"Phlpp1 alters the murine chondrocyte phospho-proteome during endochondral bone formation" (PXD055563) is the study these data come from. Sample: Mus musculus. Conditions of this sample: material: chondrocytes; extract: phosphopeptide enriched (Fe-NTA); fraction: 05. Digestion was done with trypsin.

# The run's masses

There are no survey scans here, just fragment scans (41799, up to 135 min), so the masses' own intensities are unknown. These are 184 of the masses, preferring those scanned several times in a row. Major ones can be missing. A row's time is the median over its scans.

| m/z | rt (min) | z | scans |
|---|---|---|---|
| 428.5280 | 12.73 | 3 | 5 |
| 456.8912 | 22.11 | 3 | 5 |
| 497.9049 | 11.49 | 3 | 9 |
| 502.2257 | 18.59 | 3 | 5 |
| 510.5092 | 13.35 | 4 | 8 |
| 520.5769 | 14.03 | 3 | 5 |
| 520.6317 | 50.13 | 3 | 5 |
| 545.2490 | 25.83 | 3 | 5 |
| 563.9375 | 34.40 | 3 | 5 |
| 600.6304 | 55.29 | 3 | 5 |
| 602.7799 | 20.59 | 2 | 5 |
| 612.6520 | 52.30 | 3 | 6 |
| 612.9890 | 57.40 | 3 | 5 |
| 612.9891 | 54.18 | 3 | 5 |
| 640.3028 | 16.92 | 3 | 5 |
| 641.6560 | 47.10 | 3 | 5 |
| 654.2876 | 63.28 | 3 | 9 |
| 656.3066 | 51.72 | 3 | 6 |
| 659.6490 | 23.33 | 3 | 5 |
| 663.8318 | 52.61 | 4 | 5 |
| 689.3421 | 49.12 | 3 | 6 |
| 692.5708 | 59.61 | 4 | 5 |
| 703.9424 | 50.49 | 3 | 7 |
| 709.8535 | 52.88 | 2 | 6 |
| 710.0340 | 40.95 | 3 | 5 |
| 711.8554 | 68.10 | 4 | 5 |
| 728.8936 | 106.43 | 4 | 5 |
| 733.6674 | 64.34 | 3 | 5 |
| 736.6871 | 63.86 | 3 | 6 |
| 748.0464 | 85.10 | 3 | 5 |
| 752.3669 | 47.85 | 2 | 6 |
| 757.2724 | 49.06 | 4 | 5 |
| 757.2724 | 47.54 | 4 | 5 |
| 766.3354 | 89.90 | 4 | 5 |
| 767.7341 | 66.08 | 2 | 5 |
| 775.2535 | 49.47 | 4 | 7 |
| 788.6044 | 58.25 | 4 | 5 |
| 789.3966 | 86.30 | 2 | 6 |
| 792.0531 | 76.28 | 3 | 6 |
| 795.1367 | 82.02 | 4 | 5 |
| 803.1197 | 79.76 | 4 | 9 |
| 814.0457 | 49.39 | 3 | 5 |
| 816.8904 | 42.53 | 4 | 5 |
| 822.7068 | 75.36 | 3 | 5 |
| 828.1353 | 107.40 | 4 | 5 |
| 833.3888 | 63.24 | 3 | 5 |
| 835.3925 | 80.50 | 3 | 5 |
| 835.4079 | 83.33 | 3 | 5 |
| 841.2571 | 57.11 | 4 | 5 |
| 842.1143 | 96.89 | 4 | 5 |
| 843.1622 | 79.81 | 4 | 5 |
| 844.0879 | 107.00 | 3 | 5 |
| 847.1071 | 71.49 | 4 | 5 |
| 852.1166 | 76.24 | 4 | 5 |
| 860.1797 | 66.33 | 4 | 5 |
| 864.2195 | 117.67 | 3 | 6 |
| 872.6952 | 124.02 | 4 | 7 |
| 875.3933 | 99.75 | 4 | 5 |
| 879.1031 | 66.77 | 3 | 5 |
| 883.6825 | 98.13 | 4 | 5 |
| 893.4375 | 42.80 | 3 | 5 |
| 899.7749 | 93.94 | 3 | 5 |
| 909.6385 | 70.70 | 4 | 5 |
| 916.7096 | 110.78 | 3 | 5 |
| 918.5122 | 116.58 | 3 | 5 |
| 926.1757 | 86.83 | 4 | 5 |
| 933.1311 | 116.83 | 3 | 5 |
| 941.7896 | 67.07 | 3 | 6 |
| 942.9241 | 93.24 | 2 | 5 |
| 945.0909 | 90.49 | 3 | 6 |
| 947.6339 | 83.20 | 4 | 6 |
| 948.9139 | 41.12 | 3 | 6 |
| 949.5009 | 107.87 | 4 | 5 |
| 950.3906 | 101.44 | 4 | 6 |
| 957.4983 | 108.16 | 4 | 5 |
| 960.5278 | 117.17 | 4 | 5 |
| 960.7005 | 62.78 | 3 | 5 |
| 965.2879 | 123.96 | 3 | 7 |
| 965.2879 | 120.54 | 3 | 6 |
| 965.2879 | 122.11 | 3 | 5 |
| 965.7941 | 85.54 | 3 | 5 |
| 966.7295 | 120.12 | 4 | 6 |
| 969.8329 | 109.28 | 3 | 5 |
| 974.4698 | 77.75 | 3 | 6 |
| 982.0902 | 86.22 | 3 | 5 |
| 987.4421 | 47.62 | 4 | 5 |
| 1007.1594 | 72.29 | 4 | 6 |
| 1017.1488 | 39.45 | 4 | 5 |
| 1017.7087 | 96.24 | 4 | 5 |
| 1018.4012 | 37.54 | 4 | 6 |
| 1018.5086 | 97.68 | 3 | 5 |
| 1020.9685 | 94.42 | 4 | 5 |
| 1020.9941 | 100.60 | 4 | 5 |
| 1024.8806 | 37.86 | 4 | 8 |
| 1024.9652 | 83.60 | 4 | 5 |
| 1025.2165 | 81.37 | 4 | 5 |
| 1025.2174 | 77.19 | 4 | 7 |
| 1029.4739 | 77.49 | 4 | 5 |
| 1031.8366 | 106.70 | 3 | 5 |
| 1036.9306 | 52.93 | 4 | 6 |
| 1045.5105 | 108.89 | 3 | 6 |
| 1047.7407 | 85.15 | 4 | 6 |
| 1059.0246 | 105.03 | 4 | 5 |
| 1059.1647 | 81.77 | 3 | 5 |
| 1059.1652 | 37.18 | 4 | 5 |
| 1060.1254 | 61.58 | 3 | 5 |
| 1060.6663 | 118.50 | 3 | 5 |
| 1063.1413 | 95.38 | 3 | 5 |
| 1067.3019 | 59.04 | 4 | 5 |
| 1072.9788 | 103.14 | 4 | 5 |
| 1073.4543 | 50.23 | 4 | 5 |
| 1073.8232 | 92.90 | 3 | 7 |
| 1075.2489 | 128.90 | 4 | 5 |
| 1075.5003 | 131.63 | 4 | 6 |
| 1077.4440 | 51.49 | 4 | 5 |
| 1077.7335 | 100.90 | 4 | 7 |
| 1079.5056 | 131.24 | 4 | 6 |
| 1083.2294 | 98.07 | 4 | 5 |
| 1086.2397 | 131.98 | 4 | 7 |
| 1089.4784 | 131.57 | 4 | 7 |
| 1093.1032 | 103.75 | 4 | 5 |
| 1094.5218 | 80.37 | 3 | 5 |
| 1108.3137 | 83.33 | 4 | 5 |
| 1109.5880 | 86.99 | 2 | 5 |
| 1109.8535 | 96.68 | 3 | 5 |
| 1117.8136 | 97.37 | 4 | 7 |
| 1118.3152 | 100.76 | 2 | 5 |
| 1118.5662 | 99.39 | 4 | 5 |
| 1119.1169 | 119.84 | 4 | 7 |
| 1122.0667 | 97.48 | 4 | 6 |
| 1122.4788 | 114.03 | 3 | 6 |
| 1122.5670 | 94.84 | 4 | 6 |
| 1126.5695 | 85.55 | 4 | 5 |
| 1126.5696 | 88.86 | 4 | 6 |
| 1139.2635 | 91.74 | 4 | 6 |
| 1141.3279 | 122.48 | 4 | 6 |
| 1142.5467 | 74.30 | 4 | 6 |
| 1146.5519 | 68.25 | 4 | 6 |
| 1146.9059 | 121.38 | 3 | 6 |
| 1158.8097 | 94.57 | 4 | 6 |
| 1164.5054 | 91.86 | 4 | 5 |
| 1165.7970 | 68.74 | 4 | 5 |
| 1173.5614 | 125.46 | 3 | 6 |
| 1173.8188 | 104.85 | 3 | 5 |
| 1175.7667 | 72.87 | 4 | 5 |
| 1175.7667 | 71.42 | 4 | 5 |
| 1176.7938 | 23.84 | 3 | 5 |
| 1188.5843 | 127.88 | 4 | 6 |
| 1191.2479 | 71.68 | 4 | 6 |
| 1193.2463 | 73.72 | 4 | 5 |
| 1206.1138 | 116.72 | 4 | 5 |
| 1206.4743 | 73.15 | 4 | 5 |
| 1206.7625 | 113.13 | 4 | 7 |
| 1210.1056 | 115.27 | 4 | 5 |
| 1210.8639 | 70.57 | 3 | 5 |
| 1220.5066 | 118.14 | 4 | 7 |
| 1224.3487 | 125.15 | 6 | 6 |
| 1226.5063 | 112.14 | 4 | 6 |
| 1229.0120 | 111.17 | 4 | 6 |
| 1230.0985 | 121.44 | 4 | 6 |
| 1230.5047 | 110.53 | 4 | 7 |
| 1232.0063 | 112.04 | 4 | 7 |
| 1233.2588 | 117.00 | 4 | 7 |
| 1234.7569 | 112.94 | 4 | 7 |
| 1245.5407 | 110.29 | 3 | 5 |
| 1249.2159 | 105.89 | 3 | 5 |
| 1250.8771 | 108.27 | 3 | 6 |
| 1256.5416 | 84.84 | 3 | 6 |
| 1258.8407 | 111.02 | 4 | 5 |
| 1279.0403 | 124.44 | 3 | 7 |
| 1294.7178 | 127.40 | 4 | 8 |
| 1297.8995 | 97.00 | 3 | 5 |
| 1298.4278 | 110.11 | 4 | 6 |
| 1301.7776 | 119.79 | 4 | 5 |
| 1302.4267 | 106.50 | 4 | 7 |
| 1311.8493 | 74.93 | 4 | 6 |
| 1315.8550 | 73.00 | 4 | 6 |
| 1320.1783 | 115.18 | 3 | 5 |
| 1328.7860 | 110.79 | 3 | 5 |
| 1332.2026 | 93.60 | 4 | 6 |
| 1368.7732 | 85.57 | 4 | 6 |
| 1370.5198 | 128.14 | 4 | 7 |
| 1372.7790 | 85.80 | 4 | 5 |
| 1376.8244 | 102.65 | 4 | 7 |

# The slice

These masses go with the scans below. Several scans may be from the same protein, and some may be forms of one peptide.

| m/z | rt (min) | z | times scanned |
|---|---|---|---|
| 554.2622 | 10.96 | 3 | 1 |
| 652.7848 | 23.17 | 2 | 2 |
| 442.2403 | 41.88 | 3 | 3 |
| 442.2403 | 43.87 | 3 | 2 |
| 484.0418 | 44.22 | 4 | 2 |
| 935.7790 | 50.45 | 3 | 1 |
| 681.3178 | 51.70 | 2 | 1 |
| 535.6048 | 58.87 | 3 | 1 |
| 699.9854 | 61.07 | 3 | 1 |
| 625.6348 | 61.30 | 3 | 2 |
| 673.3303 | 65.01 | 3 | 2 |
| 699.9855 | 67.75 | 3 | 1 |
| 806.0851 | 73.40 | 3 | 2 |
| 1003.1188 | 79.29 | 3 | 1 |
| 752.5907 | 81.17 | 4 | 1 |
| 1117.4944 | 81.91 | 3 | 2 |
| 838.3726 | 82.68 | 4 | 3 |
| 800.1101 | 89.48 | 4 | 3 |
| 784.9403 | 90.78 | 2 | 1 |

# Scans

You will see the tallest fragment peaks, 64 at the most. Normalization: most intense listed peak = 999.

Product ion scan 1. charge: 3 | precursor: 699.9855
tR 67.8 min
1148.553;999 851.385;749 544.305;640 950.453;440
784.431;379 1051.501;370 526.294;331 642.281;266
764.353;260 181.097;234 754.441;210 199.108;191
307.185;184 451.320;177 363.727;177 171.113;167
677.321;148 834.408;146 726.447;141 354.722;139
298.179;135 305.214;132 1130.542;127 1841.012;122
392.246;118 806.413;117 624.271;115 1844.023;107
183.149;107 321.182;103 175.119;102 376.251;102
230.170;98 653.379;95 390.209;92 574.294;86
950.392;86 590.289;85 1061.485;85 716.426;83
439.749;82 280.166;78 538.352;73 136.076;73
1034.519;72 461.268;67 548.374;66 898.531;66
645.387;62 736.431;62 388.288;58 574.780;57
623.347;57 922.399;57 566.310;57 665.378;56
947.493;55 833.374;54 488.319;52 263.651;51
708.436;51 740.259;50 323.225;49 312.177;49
Fragment assignments:
m/z 175.12: y1 +R
m/z 390.21: y3 +NT
m/z 590.29: y5 +AE
m/z 677.32: y6 +S
m/z 764.35: y7 +S
m/z 851.39: y8 +S
m/z 950.45: y9 +V
m/z 1051.50: y10 +T
m/z 1148.55: y11 +P
m/z 574.78: y11^2
m/z 392.25: b1 +(tmtpro)-S
m/z 740.26: b3 +S(ph)T(ph)
m/z 950.39: b5 +PL
m/z 833.37: y8-H2O
m/z 1130.54: y11-H2O
m/z 461.27: b2-H3PO4
m/z 642.28: b3-H3PO4
m/z 922.40: a5
m/z 171.11: int PT-CO
m/z 181.10: int PT-H2O
m/z 199.11: int PT
m/z 305.21: intact tag
ID: (tmtpro)-SS(ph)T(ph)PLPTVSSSAENTR (95%)

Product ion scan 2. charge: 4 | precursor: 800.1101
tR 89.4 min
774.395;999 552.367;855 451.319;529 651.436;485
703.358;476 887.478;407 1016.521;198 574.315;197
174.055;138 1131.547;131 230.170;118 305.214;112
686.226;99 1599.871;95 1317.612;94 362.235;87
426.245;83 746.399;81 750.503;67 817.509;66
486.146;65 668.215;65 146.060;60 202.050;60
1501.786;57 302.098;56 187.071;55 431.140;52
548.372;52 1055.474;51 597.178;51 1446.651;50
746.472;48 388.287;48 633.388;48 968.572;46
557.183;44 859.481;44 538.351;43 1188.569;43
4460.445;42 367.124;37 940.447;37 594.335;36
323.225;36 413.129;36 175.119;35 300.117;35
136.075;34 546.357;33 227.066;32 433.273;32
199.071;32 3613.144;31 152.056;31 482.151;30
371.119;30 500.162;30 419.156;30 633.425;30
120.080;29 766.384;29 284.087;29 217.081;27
Fragment assignments: none made
ID: unidentified

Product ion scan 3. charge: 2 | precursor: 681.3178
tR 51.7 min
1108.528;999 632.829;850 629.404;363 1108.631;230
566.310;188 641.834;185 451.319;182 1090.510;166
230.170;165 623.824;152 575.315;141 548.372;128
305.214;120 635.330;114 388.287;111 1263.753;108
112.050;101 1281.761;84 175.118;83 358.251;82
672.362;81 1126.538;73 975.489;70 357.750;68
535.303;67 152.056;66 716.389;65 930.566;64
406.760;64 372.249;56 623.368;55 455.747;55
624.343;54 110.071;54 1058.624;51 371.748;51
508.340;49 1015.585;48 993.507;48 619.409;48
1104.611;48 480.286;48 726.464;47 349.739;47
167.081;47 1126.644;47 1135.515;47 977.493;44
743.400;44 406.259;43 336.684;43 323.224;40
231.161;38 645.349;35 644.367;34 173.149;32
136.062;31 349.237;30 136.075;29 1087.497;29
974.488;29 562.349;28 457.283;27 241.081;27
Fragment assignments: none made
ID: no reliable match

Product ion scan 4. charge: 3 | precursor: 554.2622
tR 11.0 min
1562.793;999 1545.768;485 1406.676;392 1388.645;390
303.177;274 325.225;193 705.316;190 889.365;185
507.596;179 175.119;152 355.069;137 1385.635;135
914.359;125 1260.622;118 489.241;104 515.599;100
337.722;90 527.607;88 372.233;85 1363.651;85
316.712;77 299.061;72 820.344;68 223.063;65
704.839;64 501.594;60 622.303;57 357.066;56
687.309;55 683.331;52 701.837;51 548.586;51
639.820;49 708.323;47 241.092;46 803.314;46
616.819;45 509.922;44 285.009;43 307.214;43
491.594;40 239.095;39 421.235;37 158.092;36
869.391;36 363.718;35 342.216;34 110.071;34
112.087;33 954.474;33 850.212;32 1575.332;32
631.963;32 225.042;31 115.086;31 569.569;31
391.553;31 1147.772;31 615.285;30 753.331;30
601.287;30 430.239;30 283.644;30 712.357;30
Fragment assignments:
m/z 175.12: y1 +R
m/z 303.18: y2 +Q
m/z 489.24: y4 +GE
m/z 705.32: y6 +SE
m/z 820.34: y7 +D
m/z 337.72: b3^2 +(tmtpro)-GRR
m/z 615.29: b8^2
m/z 158.09: y1-NH3
m/z 687.31: y6-H2O
m/z 803.31: y7-NH3
m/z 889.37: y8-H3PO4
m/z 601.29: y10-H3PO4^2
m/z 372.23: b4-H3PO4^2
m/z 1260.62: b9-H3PO4
m/z 548.59: parent-NH3^3
m/z 112.09: Imm-R-NH3
ID: (tmtpro)-GRRS(ph)DSEGEQR (99%)

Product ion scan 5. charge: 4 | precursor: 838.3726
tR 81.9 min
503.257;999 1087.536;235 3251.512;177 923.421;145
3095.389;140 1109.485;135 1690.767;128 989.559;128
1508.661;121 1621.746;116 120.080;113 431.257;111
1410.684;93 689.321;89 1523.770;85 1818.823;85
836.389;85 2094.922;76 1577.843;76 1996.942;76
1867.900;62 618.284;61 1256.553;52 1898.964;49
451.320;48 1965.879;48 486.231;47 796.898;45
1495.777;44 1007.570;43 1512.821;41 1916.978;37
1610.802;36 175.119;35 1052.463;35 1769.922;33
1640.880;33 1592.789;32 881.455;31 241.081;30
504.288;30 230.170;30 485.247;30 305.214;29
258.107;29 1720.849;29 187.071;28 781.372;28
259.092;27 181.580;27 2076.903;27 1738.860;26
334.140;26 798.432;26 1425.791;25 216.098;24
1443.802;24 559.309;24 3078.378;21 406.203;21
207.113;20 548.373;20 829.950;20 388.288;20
Fragment assignments:
m/z 175.12: y1 +R
m/z 406.20: y4 +GSS
m/z 503.26: y5 +P
m/z 618.28: y6 +D
m/z 689.32: y7 +A
m/z 836.39: y8 +F
m/z 923.42: y9 +S
m/z 1052.46: y10 +E
m/z 1109.49: y11 +G
m/z 1256.55: y12 +F
m/z 881.46: b5
m/z 1508.66: b10
m/z 1621.75: b11 +L
m/z 1965.88: b14 +SQE
m/z 2094.92: b15 +E
m/z 485.25: y5-H2O
m/z 486.23: y5-NH3
m/z 431.26: b2-H3PO4
m/z 1087.54: b7-H3PO4
m/z 1410.68: b10-H3PO4
m/z 1523.77: b11-H3PO4
m/z 1610.80: b12-H3PO4
m/z 1690.77: b12-H2O
m/z 1738.86: b13-H3PO4
m/z 1818.82: b13-H2O
m/z 1867.90: b14-H3PO4
m/z 1996.94: b15-H3PO4
m/z 2076.90: b15-H2O
m/z 3078.38: b26-H3PO4
m/z 187.07: int GE
m/z 216.10: int SQ
m/z 241.08: int EE-H2O
m/z 258.11: int QE
m/z 259.09: int EE
m/z 334.14: int EFG
m/z 120.08: Imm-F
m/z 305.21: intact tag
ID: (tmtpro)-GS(ph)PVRHS(ph)PPELSQEEFGESFADPGSSR (95%)

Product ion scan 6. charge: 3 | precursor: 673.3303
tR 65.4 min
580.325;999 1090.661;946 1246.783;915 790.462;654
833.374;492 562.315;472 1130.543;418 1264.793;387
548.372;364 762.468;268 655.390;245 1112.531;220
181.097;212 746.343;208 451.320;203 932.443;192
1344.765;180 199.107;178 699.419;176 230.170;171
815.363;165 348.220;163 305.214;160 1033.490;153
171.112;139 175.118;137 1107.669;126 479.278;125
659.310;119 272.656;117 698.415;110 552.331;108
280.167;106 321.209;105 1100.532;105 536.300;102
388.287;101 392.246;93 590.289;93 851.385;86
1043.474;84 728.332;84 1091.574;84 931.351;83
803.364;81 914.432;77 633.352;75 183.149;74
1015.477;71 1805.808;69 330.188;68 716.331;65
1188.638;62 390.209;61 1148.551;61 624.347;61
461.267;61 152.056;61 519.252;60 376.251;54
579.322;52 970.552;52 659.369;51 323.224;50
Compared with scan 1, the neutral mass is about 79.97 Da lighter. The peaks in common include that scan's b1, y1, y3 and y5.
Fragment assignments:
m/z 175.12: y1 +R
m/z 390.21: y3 +NT
m/z 519.25: y4 +E
m/z 590.29: y5 +A
m/z 931.35: y8 +SSS(ph)
m/z 392.25: b1 +(tmtpro)-S
m/z 479.28: b2 +S
m/z 580.33: b3 +T
m/z 790.46: b5 +PL
m/z 659.31: y6-H3PO4
m/z 746.34: y7-H3PO4
m/z 833.37: y8-H3PO4
m/z 932.44: y9-H3PO4
m/z 1033.49: y10-H3PO4
m/z 1130.54: y11-H3PO4
m/z 461.27: b2-H2O
m/z 562.32: b3-H2O
m/z 659.37: b4-H2O
m/z 970.55: b7-H2O
m/z 552.33: a3
m/z 762.47: a5
m/z 305.21: intact tag
ID: (tmtpro)-SSTPLPTVSSS(ph)AENTR (85%) or (tmtpro)-SSTPLPTVSS(ph)SAENTR (10%)
Same sequence; the site is what is uncertain.

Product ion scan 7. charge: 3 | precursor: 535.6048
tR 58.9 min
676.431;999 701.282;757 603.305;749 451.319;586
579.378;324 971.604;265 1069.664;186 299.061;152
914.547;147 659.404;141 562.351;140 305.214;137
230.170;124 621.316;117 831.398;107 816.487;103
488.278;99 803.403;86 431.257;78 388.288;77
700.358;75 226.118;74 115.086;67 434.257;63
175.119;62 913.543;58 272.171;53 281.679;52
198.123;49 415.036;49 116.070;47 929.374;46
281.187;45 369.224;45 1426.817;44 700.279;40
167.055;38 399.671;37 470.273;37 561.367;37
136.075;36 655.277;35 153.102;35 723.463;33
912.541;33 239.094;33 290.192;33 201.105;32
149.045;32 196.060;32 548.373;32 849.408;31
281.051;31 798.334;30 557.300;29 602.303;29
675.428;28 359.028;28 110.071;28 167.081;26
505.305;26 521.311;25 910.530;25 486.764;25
Fragment assignments:
m/z 451.32: y1 +K(tmtpro)
m/z 579.38: y2 +Q
m/z 290.19: y2^2
m/z 676.43: y3 +P
m/z 701.28: b4
m/z 798.33: b5 +P
m/z 929.37: b6 +M
m/z 561.37: y2-H2O
m/z 562.35: y2-NH3
m/z 281.68: y2-NH3^2
m/z 659.40: y3-NH3
m/z 431.26: b2-H3PO4
m/z 488.28: b3-H3PO4
m/z 603.31: b4-H3PO4
m/z 700.36: b5-H3PO4
m/z 831.40: b6-H3PO4
m/z 198.12: int PQ-CO
m/z 226.12: int PQ
m/z 305.21: intact tag
ID: (tmtpro)-GS(ph)GDPMPQK(tmtpro) (99%)

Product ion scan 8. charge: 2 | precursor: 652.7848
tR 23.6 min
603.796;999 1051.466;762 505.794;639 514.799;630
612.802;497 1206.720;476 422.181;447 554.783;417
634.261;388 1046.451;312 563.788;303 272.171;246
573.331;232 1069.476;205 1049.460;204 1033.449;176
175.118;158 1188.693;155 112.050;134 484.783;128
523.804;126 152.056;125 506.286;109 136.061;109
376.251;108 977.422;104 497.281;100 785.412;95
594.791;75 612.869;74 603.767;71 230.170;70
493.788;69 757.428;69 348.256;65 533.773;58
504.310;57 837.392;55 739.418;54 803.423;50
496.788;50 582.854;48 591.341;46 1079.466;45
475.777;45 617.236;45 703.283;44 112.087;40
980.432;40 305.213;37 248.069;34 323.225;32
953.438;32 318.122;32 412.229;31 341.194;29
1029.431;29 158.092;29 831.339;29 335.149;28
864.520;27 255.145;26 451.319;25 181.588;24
Fragment assignments:
m/z 175.12: y1 +R
m/z 335.15: y2 +C(cam)
m/z 422.18: y3 +S
m/z 634.26: y5 +PD
m/z 376.25: b1 +(tmtpro)-A
m/z 504.31: b2 +Q
m/z 158.09: y1-NH3
m/z 318.12: y2-NH3
m/z 617.24: y5-NH3
m/z 703.28: y6-H3PO4
m/z 831.34: y7-H3PO4
m/z 573.33: b3-H3PO4
m/z 785.41: b5-H3PO4
m/z 348.26: a1
m/z 603.80: parent-H3PO4^2
m/z 112.09: Imm-R-NH3
m/z 305.21: intact tag
ID: (tmtpro)-AQS(ph)PDSC(cam)R (99%)

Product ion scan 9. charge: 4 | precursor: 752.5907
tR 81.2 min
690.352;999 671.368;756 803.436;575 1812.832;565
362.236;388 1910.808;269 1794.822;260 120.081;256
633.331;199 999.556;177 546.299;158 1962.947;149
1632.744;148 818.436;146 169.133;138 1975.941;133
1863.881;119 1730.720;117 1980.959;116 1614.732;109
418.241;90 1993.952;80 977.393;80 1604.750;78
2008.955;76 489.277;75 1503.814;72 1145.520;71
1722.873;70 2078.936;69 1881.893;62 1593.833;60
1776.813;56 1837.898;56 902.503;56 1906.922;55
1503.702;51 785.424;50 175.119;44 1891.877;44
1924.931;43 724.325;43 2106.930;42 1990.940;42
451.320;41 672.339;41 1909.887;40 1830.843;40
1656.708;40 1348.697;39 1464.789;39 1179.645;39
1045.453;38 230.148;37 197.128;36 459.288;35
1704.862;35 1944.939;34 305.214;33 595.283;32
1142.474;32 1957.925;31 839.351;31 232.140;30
Fragment assignments:
m/z 175.12: y1 +R
m/z 232.14: y2 +G
m/z 418.24: y4 +SV
m/z 489.28: y5 +A
m/z 546.30: y6 +G
m/z 633.33: y7 +S
m/z 690.35: y8 +G
m/z 803.44: y9 +L
m/z 902.50: y10 +V
m/z 999.56: y11 +P
m/z 362.24: b1 +(tmtpro)-G
m/z 459.29: b2 +P
m/z 671.37: b4 +PD
m/z 818.44: b5 +F
m/z 1730.72: b12
m/z 672.34: y8-H2O
m/z 785.42: y9-H2O
m/z 1179.65: y13-H3PO4
m/z 1464.79: y15-H3PO4
m/z 1593.83: y16-H3PO4
m/z 1722.87: y17-H3PO4
m/z 1837.90: y18-H3PO4
m/z 1924.93: y19-H3PO4
m/z 1503.70: b11-H3PO4
m/z 1632.74: b12-H3PO4
m/z 1910.81: b14-H3PO4
m/z 2106.93: b16-H3PO4
m/z 169.13: int PV-CO
m/z 197.13: int PV
m/z 120.08: Imm-F
m/z 305.21: intact tag
ID: (tmtpro)-GPPDFS(ph)SDEEREPT(ph)PVLGSGASVGR (65%) or (tmtpro)-GPPDFSS(ph)DEEREPT(ph)PVLGSGASVGR (30%)
Same sequence; the site is what is uncertain.

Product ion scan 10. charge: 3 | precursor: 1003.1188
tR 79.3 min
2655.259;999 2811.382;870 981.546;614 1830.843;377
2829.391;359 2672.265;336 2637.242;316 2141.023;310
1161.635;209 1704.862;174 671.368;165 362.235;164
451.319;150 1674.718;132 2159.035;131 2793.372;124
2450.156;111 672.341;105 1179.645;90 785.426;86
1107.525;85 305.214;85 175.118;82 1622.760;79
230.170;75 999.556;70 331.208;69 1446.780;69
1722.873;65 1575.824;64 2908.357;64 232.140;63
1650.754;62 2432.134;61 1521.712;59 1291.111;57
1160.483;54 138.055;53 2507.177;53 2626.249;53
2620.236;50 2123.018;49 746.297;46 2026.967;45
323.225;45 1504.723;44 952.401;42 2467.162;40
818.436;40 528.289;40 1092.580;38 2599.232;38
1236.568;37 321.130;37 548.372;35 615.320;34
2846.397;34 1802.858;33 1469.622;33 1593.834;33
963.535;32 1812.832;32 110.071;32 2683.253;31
Fragment assignments:
m/z 175.12: y1 +R
m/z 232.14: y2 +G
m/z 331.21: y3 +V
m/z 362.24: b1 +(tmtpro)-G
m/z 671.37: b4 +PPD
m/z 818.44: b5 +F
m/z 1107.53: b8 +SSD
m/z 1236.57: b9 +E
m/z 1521.71: b11 +ER
m/z 1650.75: b12 +E
m/z 528.29: y6-H3PO4
m/z 615.32: y7-H3PO4
m/z 672.34: y8-H3PO4
m/z 785.43: y9-H3PO4
m/z 981.55: y11-H3PO4
m/z 1160.48: y21-NH3^2
m/z 1830.84: b14-H3PO4
m/z 2026.97: b16-H3PO4
m/z 1622.76: a12
m/z 305.21: intact tag
ID: (tmtpro)-GPPDFSSDEEREPT(ph)PVLGSGAS(ph)VGR (85%) or (tmtpro)-GPPDFSSDEEREPT(ph)PVLGS(ph)GASVGR (10%)
Same sequence; the site is what is uncertain.

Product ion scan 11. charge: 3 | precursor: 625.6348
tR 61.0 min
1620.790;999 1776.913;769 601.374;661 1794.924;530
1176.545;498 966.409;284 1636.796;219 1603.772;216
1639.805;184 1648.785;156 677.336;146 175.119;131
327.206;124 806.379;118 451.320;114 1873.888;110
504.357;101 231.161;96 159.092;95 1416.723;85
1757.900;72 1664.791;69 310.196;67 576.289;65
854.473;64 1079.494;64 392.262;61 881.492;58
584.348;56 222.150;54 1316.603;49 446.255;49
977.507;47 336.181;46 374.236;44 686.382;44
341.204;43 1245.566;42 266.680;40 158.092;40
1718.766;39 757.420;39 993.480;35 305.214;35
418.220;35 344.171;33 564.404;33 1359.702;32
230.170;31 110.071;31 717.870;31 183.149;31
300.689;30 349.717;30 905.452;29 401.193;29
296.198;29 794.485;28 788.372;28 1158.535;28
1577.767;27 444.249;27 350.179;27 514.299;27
Fragment assignments:
m/z 175.12: y1 +R
m/z 418.22: y3 +GW
m/z 576.29: y5 +SA
m/z 677.34: y6 +T
m/z 806.38: y7 +E
m/z 966.41: y8 +C(cam)
m/z 1079.49: y9 +L
m/z 1176.55: y10 +P
m/z 231.16: b1^2 +(tmtpro)-R
m/z 266.68: b2^2 +A
m/z 350.18: b3^2 +S(ph)
m/z 158.09: y1-NH3
m/z 344.17: y2-NH3
m/z 401.19: y3-NH3
m/z 788.37: y7-H2O
m/z 1158.54: y10-H2O
m/z 1245.57: y11-H3PO4
m/z 1316.60: y12-H3PO4
m/z 601.37: b3-H3PO4
m/z 349.72: b4-H3PO4^2
m/z 1359.70: b10-H3PO4
m/z 1416.72: b11-H3PO4
m/z 504.36: a2
m/z 159.09: Imm-W
m/z 305.21: intact tag
ID: (tmtpro)-RAS(ph)PLC(cam)ETSAGWR (99%)

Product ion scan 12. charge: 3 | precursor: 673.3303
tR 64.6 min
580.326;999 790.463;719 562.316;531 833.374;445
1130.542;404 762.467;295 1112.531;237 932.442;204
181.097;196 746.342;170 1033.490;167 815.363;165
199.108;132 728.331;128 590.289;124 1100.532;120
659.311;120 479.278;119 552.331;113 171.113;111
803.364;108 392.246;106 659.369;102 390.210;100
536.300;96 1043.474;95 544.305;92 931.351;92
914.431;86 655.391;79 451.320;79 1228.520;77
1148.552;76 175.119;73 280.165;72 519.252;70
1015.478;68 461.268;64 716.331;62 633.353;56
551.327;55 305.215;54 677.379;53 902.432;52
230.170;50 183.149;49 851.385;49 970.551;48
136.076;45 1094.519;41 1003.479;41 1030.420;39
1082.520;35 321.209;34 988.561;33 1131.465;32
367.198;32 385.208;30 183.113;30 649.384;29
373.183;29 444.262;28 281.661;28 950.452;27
The same precursor as scan 6. Shared peaks include that scan's b2, b3, b5, y1, y3, y4, y5 and y8.
Fragment assignments:
m/z 175.12: y1 +R
m/z 390.21: y3 +NT
m/z 519.25: y4 +E
m/z 590.29: y5 +A
m/z 931.35: y8 +SSS(ph)
m/z 1030.42: y9 +V
m/z 1131.47: y10 +T
m/z 1228.52: y11 +P
m/z 392.25: b1 +(tmtpro)-S
m/z 479.28: b2 +S
m/z 580.33: b3 +T
m/z 677.38: b4 +P
m/z 790.46: b5 +L
m/z 988.56: b7 +PT
m/z 373.18: y3-NH3
m/z 659.31: y6-H3PO4
m/z 746.34: y7-H3PO4
m/z 833.37: y8-H3PO4
m/z 932.44: y9-H3PO4
m/z 1033.49: y10-H3PO4
m/z 1130.54: y11-H3PO4
m/z 461.27: b2-H2O
m/z 562.32: b3-H2O
m/z 659.37: b4-H2O
m/z 970.55: b7-H2O
m/z 552.33: a3
m/z 649.38: a4
m/z 762.47: a5
m/z 171.11: int TP-CO
m/z 181.10: int TP-H2O
m/z 199.11: int TP
m/z 385.21: int PTVS
m/z 305.22: intact tag
ID: (tmtpro)-SSTPLPTVSSS(ph)AENTR (95%)

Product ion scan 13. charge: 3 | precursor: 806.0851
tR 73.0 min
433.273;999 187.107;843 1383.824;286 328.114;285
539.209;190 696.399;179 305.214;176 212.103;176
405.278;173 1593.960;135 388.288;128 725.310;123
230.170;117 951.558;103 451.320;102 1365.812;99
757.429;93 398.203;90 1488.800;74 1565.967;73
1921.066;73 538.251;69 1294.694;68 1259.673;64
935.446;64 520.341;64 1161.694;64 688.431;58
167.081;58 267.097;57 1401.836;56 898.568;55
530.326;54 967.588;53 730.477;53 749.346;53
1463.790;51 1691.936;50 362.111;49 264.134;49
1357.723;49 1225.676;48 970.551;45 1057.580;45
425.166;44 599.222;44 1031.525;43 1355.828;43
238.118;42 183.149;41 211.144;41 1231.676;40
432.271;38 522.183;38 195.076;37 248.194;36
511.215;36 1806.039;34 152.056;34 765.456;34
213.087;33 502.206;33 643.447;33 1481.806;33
Fragment assignments:
m/z 187.11: y2 +PA
m/z 398.20: y4 +PN
m/z 725.31: y7 +PDD
m/z 935.45: y9 +PL
m/z 433.27: b1 +(tmtpro)-Q
m/z 530.33: b2 +P
m/z 1481.81: b8
m/z 1691.94: b10 +PL
m/z 696.40: b4-H3PO4
m/z 1383.82: b8-H3PO4
m/z 1463.79: b8-H2O
m/z 1593.96: b10-H3PO4
m/z 1806.04: b12-H3PO4
m/z 1921.07: b13-H3PO4
m/z 405.28: a1
m/z 183.15: int PL-CO
m/z 211.14: int PL
m/z 212.10: int PN
m/z 213.09: int PD
m/z 328.11: int PDD
m/z 362.11: int PPS(ph)
m/z 425.17: int PDDP
m/z 520.34: int SK(tmtpro)
m/z 538.25: int PLPDD
m/z 539.21: int PDDPN
m/z 643.45: int K(tmtpro)PL
m/z 688.43: int PASK(tmtpro)
m/z 730.48: int SK(tmtpro)PL
m/z 898.57: int PASK(tmtpro)PL
m/z 305.21: intact tag
ID: (tmtpro)-QPPS(ph)PASK(tmtpro)PLPDDPNPA (98%)

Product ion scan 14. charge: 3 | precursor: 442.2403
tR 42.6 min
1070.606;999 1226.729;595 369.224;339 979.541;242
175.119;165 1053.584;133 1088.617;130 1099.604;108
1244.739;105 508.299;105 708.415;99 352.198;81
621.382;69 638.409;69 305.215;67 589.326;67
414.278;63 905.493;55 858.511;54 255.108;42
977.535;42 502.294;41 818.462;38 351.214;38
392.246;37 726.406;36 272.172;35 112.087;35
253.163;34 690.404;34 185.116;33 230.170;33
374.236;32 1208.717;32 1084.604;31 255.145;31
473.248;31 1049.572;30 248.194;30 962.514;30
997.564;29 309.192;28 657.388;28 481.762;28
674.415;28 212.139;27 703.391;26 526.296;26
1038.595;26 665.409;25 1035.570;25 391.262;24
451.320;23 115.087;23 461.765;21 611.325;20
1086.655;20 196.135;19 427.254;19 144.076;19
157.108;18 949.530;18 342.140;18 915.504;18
Fragment assignments:
m/z 175.12: y1 +R
m/z 272.17: y2 +P
m/z 369.22: y3 +P
m/z 185.12: y3^2
m/z 638.41: y5 +LR
m/z 427.25: y7^2 +QS
m/z 157.11: y1-H2O
m/z 255.15: y2-NH3
m/z 351.21: y3-H2O
m/z 352.20: y3-NH3
m/z 508.30: y4-NH3
m/z 621.38: y5-NH3
m/z 708.42: y6-NH3
m/z 502.29: b2-H3PO4
m/z 589.33: b3-H3PO4
m/z 858.51: b5-H3PO4
m/z 112.09: Imm-R-NH3
m/z 305.22: intact tag
ID: (tmtpro)-S(ph)QSLRPPR (90%) or (tmtpro)-SQS(ph)LRPPR (5%)
Same sequence; the site is what is uncertain.

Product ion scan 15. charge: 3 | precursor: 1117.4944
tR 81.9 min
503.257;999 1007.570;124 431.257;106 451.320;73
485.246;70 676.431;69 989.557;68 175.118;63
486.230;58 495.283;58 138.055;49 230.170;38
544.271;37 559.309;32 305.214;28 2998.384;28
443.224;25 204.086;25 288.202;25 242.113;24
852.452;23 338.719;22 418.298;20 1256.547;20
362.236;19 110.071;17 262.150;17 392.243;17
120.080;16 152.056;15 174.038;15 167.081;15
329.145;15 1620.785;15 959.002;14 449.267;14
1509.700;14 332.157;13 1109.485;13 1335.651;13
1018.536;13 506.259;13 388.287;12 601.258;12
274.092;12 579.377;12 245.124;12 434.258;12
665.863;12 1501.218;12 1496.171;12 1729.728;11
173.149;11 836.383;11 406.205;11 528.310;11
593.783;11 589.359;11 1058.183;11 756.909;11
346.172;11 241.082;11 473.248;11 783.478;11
The same neutral mass as scan 5, at another charge and at about the same time. A modification may sit on another residue here, which would move the fragments between the two sites. The peaks in common include scan 5's y1, y4, y5, y8, y11 and y12.
Fragment assignments:
m/z 175.12: y1 +R
m/z 262.15: y2 +S
m/z 406.21: y4 +GS
m/z 503.26: y5 +P
m/z 836.38: y8 +FAD
m/z 1109.49: y11 +GES
m/z 1256.55: y12 +F
m/z 362.24: b1 +(tmtpro)-G
m/z 245.12: y2-NH3
m/z 332.16: y3-NH3
m/z 485.25: y5-H2O
m/z 486.23: y5-NH3
m/z 601.26: y6-NH3
m/z 431.26: b2-H3PO4
m/z 528.31: b3-H3PO4
m/z 783.48: b5-H3PO4
m/z 392.24: b5-H3PO4^2
m/z 1007.57: b7-H3PO4
m/z 544.27: b7-H2O^2
m/z 665.86: b10-H3PO4^2
m/z 1496.17: b25-H3PO4^2
m/z 242.11: int PGS
m/z 329.15: int PGSS
m/z 110.07: Imm-H
m/z 120.08: Imm-F
m/z 305.21: intact tag
ID: (tmtpro)-GS(ph)PVRHSPPELS(ph)QEEFGESFADPGSSR (60%) or (tmtpro)-GS(ph)PVRHS(ph)PPELSQEEFGESFADPGSSR (25%) or (tmtpro)-GSPVRHS(ph)PPELS(ph)QEEFGESFADPGSSR (10%)
Same sequence; the site is what is uncertain.

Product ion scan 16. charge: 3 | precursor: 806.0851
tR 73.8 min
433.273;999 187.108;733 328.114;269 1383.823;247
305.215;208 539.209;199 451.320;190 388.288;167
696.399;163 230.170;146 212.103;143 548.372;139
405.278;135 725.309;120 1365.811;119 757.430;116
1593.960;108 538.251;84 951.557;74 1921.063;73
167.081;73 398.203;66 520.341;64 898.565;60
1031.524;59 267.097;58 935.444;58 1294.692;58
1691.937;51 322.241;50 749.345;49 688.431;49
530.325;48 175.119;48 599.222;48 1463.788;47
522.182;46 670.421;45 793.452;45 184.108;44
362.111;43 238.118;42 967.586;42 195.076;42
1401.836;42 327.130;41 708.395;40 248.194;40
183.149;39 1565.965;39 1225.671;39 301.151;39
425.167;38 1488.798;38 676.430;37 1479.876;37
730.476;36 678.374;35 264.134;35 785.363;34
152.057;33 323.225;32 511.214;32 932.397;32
Same precursor as scan 13. The peaks in common include that scan's b1, b2, b10, y2, y4, y7 and y9.
Fragment assignments:
m/z 187.11: y2 +PA
m/z 301.15: y3 +N
m/z 398.20: y4 +P
m/z 725.31: y7 +PDD
m/z 935.44: y9 +PL
m/z 433.27: b1 +(tmtpro)-Q
m/z 530.33: b2 +P
m/z 1691.94: b10
m/z 696.40: b4-H3PO4
m/z 793.45: b5-H3PO4
m/z 1383.82: b8-H3PO4
m/z 1463.79: b8-H2O
m/z 1593.96: b10-H3PO4
m/z 1921.06: b13-H3PO4
m/z 405.28: a1
m/z 184.11: int PN-CO
m/z 212.10: int PN
m/z 327.13: int DPN
m/z 328.11: int PDD
m/z 362.11: int PPS(ph)
m/z 425.17: int PDDP
m/z 520.34: int SK(tmtpro)
m/z 538.25: int PLPDD
m/z 539.21: int PDDPN
m/z 688.43: int PASK(tmtpro)
m/z 730.48: int SK(tmtpro)PL
m/z 898.57: int PASK(tmtpro)PL
m/z 305.22: intact tag
ID: (tmtpro)-QPPS(ph)PASK(tmtpro)PLPDDPNPA (95%)

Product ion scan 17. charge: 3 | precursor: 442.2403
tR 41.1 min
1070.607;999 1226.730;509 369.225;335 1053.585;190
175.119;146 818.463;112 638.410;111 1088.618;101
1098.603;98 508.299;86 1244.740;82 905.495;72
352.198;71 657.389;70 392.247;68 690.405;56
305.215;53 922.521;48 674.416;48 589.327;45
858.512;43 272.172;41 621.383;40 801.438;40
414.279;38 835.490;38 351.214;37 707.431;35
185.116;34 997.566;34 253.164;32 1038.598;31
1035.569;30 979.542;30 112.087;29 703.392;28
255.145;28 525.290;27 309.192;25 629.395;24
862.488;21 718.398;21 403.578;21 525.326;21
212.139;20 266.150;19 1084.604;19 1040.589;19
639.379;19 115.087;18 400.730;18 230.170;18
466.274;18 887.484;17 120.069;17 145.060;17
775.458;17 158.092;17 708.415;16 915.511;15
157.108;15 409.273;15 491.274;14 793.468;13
The same precursor as scan 14. A modification may sit on another residue here, which would move the fragments between the two sites. Shared peaks include that scan's y1, y2, y3, y3^2 and y5.
Fragment assignments:
m/z 175.12: y1 +R
m/z 272.17: y2 +P
m/z 369.23: y3 +P
m/z 185.12: y3^2
m/z 525.33: y4 +R
m/z 638.41: y5 +L
m/z 392.25: b1 +(tmtpro)-S
m/z 157.11: y1-H2O
m/z 158.09: y1-NH3
m/z 255.15: y2-NH3
m/z 351.21: y3-H2O
m/z 352.20: y3-NH3
m/z 508.30: y4-NH3
m/z 621.38: y5-NH3
m/z 707.43: y6-H3PO4
m/z 835.49: y7-H3PO4
m/z 589.33: b3-H3PO4
m/z 858.51: b5-H3PO4
m/z 112.09: Imm-R-NH3
m/z 305.22: intact tag
ID: (tmtpro)-SQS(ph)LRPPR (85%) or (tmtpro)-S(ph)QSLRPPR (10%)
Same sequence; the site is what is uncertain.

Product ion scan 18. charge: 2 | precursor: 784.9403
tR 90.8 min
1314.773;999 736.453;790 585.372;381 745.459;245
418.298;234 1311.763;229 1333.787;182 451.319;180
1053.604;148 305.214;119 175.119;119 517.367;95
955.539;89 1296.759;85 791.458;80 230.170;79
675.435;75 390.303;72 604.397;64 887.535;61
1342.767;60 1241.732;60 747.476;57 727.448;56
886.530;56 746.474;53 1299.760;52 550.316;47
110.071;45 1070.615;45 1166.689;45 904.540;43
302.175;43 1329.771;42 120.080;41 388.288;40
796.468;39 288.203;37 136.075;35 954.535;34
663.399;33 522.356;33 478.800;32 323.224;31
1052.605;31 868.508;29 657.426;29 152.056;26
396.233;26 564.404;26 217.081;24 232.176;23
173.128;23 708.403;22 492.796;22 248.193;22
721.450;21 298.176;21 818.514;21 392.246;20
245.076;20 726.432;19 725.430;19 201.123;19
Fragment assignments:
m/z 175.12: y1 +R
m/z 288.20: y2 +I
m/z 585.37: y5 +PSL
m/z 418.30: b1 +(tmtpro)-L
m/z 517.37: b2 +V
m/z 604.40: b3 +S
m/z 675.44: b4 +A
m/z 746.47: b5 +A
m/z 725.43: y7-H3PO4
m/z 796.47: y8-H3PO4
m/z 954.54: y10-H3PO4
m/z 1053.60: y11-H3PO4
m/z 657.43: b4-H2O
m/z 886.53: b7-H3PO4
m/z 1070.62: b9-H3PO4
m/z 390.30: a1
m/z 298.18: int PSL
m/z 305.21: intact tag
m/z 887.54: b7-H3PO4 isotope
ID: (tmtpro)-LVSAAAS(ph)PSLIR (95%)

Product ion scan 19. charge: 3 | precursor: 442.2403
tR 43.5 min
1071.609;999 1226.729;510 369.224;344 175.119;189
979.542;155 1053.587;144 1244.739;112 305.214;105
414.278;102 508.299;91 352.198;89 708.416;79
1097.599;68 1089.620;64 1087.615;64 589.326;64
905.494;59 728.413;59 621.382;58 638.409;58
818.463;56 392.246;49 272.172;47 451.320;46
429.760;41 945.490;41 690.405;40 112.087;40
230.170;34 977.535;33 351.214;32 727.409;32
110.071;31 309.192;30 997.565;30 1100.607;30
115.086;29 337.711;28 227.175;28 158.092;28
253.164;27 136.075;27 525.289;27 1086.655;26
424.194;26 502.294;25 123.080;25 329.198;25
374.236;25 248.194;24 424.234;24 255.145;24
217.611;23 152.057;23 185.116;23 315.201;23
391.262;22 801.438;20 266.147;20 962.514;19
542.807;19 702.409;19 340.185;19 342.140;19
Same precursor as scan 14. A modification may sit on another residue here, which would move the fragments between the two sites. Recurring here: that scan's y1, y2, y3, y3^2 and y5.
Fragment assignments:
m/z 175.12: y1 +R
m/z 272.17: y2 +P
m/z 369.22: y3 +P
m/z 185.12: y3^2
m/z 638.41: y5 +LR
m/z 392.25: b1 +(tmtpro)-S
m/z 158.09: y1-NH3
m/z 255.15: y2-NH3
m/z 351.21: y3-H2O
m/z 352.20: y3-NH3
m/z 508.30: y4-NH3
m/z 621.38: y5-NH3
m/z 502.29: b2-H2O
m/z 589.33: b3-H3PO4
m/z 702.41: b4-H3PO4
m/z 429.76: b5-H3PO4^2
m/z 112.09: Imm-R-NH3
m/z 305.21: intact tag
ID: (tmtpro)-SQS(ph)LRPPR (50%) or (tmtpro)-S(ph)QSLRPPR (45%)
Same sequence; the site is what is uncertain.

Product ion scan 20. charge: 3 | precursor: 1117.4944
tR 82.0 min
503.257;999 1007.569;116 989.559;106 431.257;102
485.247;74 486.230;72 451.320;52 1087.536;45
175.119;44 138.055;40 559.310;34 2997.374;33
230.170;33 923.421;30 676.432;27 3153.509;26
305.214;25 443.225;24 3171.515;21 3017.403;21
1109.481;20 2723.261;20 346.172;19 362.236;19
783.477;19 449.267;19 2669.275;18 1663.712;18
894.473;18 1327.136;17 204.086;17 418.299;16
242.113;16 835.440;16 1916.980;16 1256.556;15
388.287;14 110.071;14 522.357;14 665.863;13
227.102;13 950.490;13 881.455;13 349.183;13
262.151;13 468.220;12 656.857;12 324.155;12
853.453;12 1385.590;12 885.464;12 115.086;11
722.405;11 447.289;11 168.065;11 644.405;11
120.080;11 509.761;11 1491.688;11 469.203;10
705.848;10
The same neutral mass as scan 5, in a different charge state and at about the same time. A modification may sit on another residue here, which would move the fragments between the two sites. Shared peaks include scan 5's b5, y1, y5, y9, y11 and y12.
Fragment assignments:
m/z 175.12: y1 +R
m/z 262.15: y2 +S
m/z 349.18: y3 +S
m/z 503.26: y5 +PG
m/z 923.42: y9
m/z 1109.48: y11 +GE
m/z 1256.56: y12 +F
m/z 1385.59: y13 +E
m/z 362.24: b1 +(tmtpro)-G
m/z 881.46: b5
m/z 509.76: b6^2 +H
m/z 485.25: y5-H2O
m/z 486.23: y5-NH3
m/z 431.26: b2-H3PO4
m/z 783.48: b5-H3PO4
m/z 1007.57: b7-H3PO4
m/z 1087.54: b7-H2O
m/z 665.86: b10-H3PO4^2
m/z 705.85: b10-H2O^2
m/z 722.41: b11-H3PO4^2
m/z 227.10: int PE
m/z 242.11: int PGS
m/z 324.16: int PPE
m/z 110.07: Imm-H
m/z 120.08: Imm-F
m/z 305.21: intact tag
ID: (tmtpro)-GS(ph)PVRHSPPELS(ph)QEEFGESFADPGSSR (95%)

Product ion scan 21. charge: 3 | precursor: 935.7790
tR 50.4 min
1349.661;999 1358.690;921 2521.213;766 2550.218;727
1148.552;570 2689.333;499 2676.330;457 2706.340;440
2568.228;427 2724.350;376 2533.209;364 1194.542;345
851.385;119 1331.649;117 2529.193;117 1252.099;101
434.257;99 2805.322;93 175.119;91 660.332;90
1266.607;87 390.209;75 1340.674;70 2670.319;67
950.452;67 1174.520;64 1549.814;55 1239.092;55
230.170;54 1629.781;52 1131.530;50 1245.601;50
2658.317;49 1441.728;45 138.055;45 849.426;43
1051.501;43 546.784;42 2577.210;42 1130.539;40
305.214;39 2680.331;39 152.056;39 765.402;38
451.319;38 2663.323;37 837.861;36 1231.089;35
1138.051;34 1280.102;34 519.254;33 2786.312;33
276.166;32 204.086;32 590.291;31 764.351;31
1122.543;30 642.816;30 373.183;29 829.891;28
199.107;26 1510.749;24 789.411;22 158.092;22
Against scan 1, the neutral mass is about 707.38 Da heavier. Recurring here: that scan's y1, y3, y5, y7, y8, y9, y10 and y11.
Fragment assignments:
m/z 175.12: y1 +R
m/z 276.17: y2 +T
m/z 390.21: y3 +N
m/z 519.25: y4 +E
m/z 590.29: y5 +A
m/z 764.35: y7 +SS
m/z 851.39: y8 +S
m/z 950.45: y9 +V
m/z 1051.50: y10 +T
m/z 1148.55: y11 +P
m/z 1358.69: y13 +PL
m/z 434.26: b1 +(tmtpro)-E
m/z 849.43: b5
m/z 546.78: b7^2 +SR
m/z 158.09: y1-NH3
m/z 373.18: y3-NH3
m/z 1130.54: y11-H2O
m/z 1131.53: y11-NH3
m/z 1340.67: y13-H2O
m/z 1441.73: y14-H3PO4
m/z 1349.66: b10-H3PO4
m/z 2805.32: parent
m/z 199.11: int PT
m/z 305.21: intact tag
ID: (tmtpro)-EQGTESRSST(ph)PLPTVSSSAENTR (90%)

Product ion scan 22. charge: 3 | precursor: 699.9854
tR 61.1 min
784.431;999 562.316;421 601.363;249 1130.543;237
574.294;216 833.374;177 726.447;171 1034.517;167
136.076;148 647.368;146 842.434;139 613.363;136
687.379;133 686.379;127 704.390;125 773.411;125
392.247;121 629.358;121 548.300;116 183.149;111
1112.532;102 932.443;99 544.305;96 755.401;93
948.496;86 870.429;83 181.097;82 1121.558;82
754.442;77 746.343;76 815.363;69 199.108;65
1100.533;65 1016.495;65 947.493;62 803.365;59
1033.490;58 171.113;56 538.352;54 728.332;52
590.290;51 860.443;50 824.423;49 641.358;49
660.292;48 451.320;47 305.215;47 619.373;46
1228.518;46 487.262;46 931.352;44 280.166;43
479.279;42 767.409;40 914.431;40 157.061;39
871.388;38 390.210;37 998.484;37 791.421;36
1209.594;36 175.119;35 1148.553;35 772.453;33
Same precursor as scan 1, but 7 min earlier. A modification may sit on another residue here, which would move the fragments between the two sites. The peaks in common include scan 1's b1, y1, y3 and y5.
Fragment assignments:
m/z 175.12: y1 +R
m/z 390.21: y3 +NT
m/z 590.29: y5 +AE
m/z 931.35: y8 +SSS(ph)
m/z 1228.52: y11 +PTV
m/z 392.25: b1 +(tmtpro)-S
m/z 479.28: b2 +S
m/z 660.29: b3 +T(ph)
m/z 870.43: b5 +PL
m/z 746.34: y7-H3PO4
m/z 833.37: y8-H3PO4
m/z 932.44: y9-H3PO4
m/z 1033.49: y10-H3PO4
m/z 1130.54: y11-H3PO4
m/z 562.32: b3-H3PO4
m/z 772.45: b5-H3PO4
m/z 842.43: a5
m/z 305.22: intact tag
ID: (tmtpro)-SST(ph)PLPTVSSS(ph)AENTR (55%) or (tmtpro)-SST(ph)PLPTVSS(ph)SAENTR (35%) or (tmtpro)-SST(ph)PLPTVS(ph)SSAENTR (5%)
Same sequence; the site is what is uncertain.

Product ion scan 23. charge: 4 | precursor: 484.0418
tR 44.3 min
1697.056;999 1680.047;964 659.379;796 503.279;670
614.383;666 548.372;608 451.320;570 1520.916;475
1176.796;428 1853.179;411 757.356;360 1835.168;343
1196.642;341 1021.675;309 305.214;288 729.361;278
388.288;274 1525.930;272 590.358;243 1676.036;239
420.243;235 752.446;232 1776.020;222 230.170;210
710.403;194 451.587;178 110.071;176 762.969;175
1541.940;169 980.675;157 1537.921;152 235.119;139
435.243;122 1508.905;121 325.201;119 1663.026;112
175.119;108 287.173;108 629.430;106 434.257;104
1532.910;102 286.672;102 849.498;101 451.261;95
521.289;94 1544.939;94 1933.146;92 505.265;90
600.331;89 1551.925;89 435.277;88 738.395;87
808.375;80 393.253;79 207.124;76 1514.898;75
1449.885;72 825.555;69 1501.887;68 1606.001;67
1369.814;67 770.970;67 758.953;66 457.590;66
Fragment assignments:
m/z 451.32: y1 +K(tmtpro)
m/z 548.37: y2 +P
m/z 980.68: y3 +K(tmtpro)
m/z 1176.80: y5 +PV
m/z 434.26: b1 +(tmtpro)-E
m/z 590.36: b2 +R
m/z 757.36: b3 +S(ph)
m/z 659.38: b3-H3PO4
m/z 729.36: a3
m/z 1933.15: parent
m/z 629.43: int PVK(tmtpro)
m/z 305.21: intact tag
ID: (tmtpro)-ERS(ph)PVK(tmtpro)PK(tmtpro) (99%)

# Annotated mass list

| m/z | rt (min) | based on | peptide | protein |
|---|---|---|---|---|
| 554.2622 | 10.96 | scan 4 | (tmtpro)-GRRS(ph)DSEGEQR | Cactin |
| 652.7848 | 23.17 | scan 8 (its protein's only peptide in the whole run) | (tmtpro)-AQS(ph)PDSC(cam)R | Zmynd11 (rests on one peptide) |
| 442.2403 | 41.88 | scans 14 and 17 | (tmtpro)-S(ph)QSLRPPR (site uncertain) | Cactin |
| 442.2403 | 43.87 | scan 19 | (tmtpro)-SQS(ph)LRPPR (site uncertain) | Cactin |
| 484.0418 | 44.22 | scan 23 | (tmtpro)-ERS(ph)PVK(tmtpro)PK(tmtpro) | Rbm15 |
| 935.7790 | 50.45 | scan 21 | (tmtpro)-EQGTESRSST(ph)PLPTVSSSAENTR | Tmpo |
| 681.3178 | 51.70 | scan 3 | not assigned | - |
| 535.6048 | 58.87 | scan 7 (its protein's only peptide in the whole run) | (tmtpro)-GS(ph)GDPMPQK(tmtpro) | Pcnx3 (rests on one peptide) |
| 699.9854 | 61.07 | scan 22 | (tmtpro)-SST(ph)PLPTVSSS(ph)AENTR (site uncertain) | Tmpo |
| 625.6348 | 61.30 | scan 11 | (tmtpro)-RAS(ph)PLC(cam)ETSAGWR | Rbm15 |
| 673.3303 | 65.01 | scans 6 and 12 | (tmtpro)-SSTPLPTVSSS(ph)AENTR | Tmpo |
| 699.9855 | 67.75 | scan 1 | (tmtpro)-SS(ph)T(ph)PLPTVSSSAENTR | Tmpo |
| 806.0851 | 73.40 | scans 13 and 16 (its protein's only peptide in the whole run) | (tmtpro)-QPPS(ph)PASK(tmtpro)PLPDDPNPA | Nfkbib (rests on one peptide) |
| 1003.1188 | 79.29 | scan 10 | (tmtpro)-GPPDFSSDEEREPT(ph)PVLGSGAS(ph)VGR (site uncertain) | Tmpo |
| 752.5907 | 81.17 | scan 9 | (tmtpro)-GPPDFS(ph)SDEEREPT(ph)PVLGSGASVGR (site uncertain) | Tmpo |
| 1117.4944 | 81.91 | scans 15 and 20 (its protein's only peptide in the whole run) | (tmtpro)-GS(ph)PVRHSPPELS(ph)QEEFGESFADPGSSR | Sec16a (rests on one peptide) |
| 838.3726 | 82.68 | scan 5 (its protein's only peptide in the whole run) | (tmtpro)-GS(ph)PVRHS(ph)PPELSQEEFGESFADPGSSR | Sec16a (rests on one peptide) |
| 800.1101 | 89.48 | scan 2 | not assigned | - |
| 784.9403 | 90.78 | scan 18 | (tmtpro)-LVSAAAS(ph)PSLIR | Tmpo |

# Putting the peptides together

- Scans 1, 6, 9, 10, 12, 18, 21 and 22: 4 peptides of Lamina-associated polypeptide 2, isoforms alpha/zeta (Tmpo, Q61033). These scans cover residues 61-85, 150-172 and 302-313 of its 693 residues.
- Scans 4, 14, 17 and 19: 2 peptides of Splicing factor Cactin (Cactin, Q9CS00). These scans cover residues 77-87 and 94-101 of its 772 residues.
- Scans 11 and 23: 2 peptides of RNA-binding protein 15 (Rbm15, Q0VBL3). These scans cover residues 18-30 and 49-56 of its 962 residues.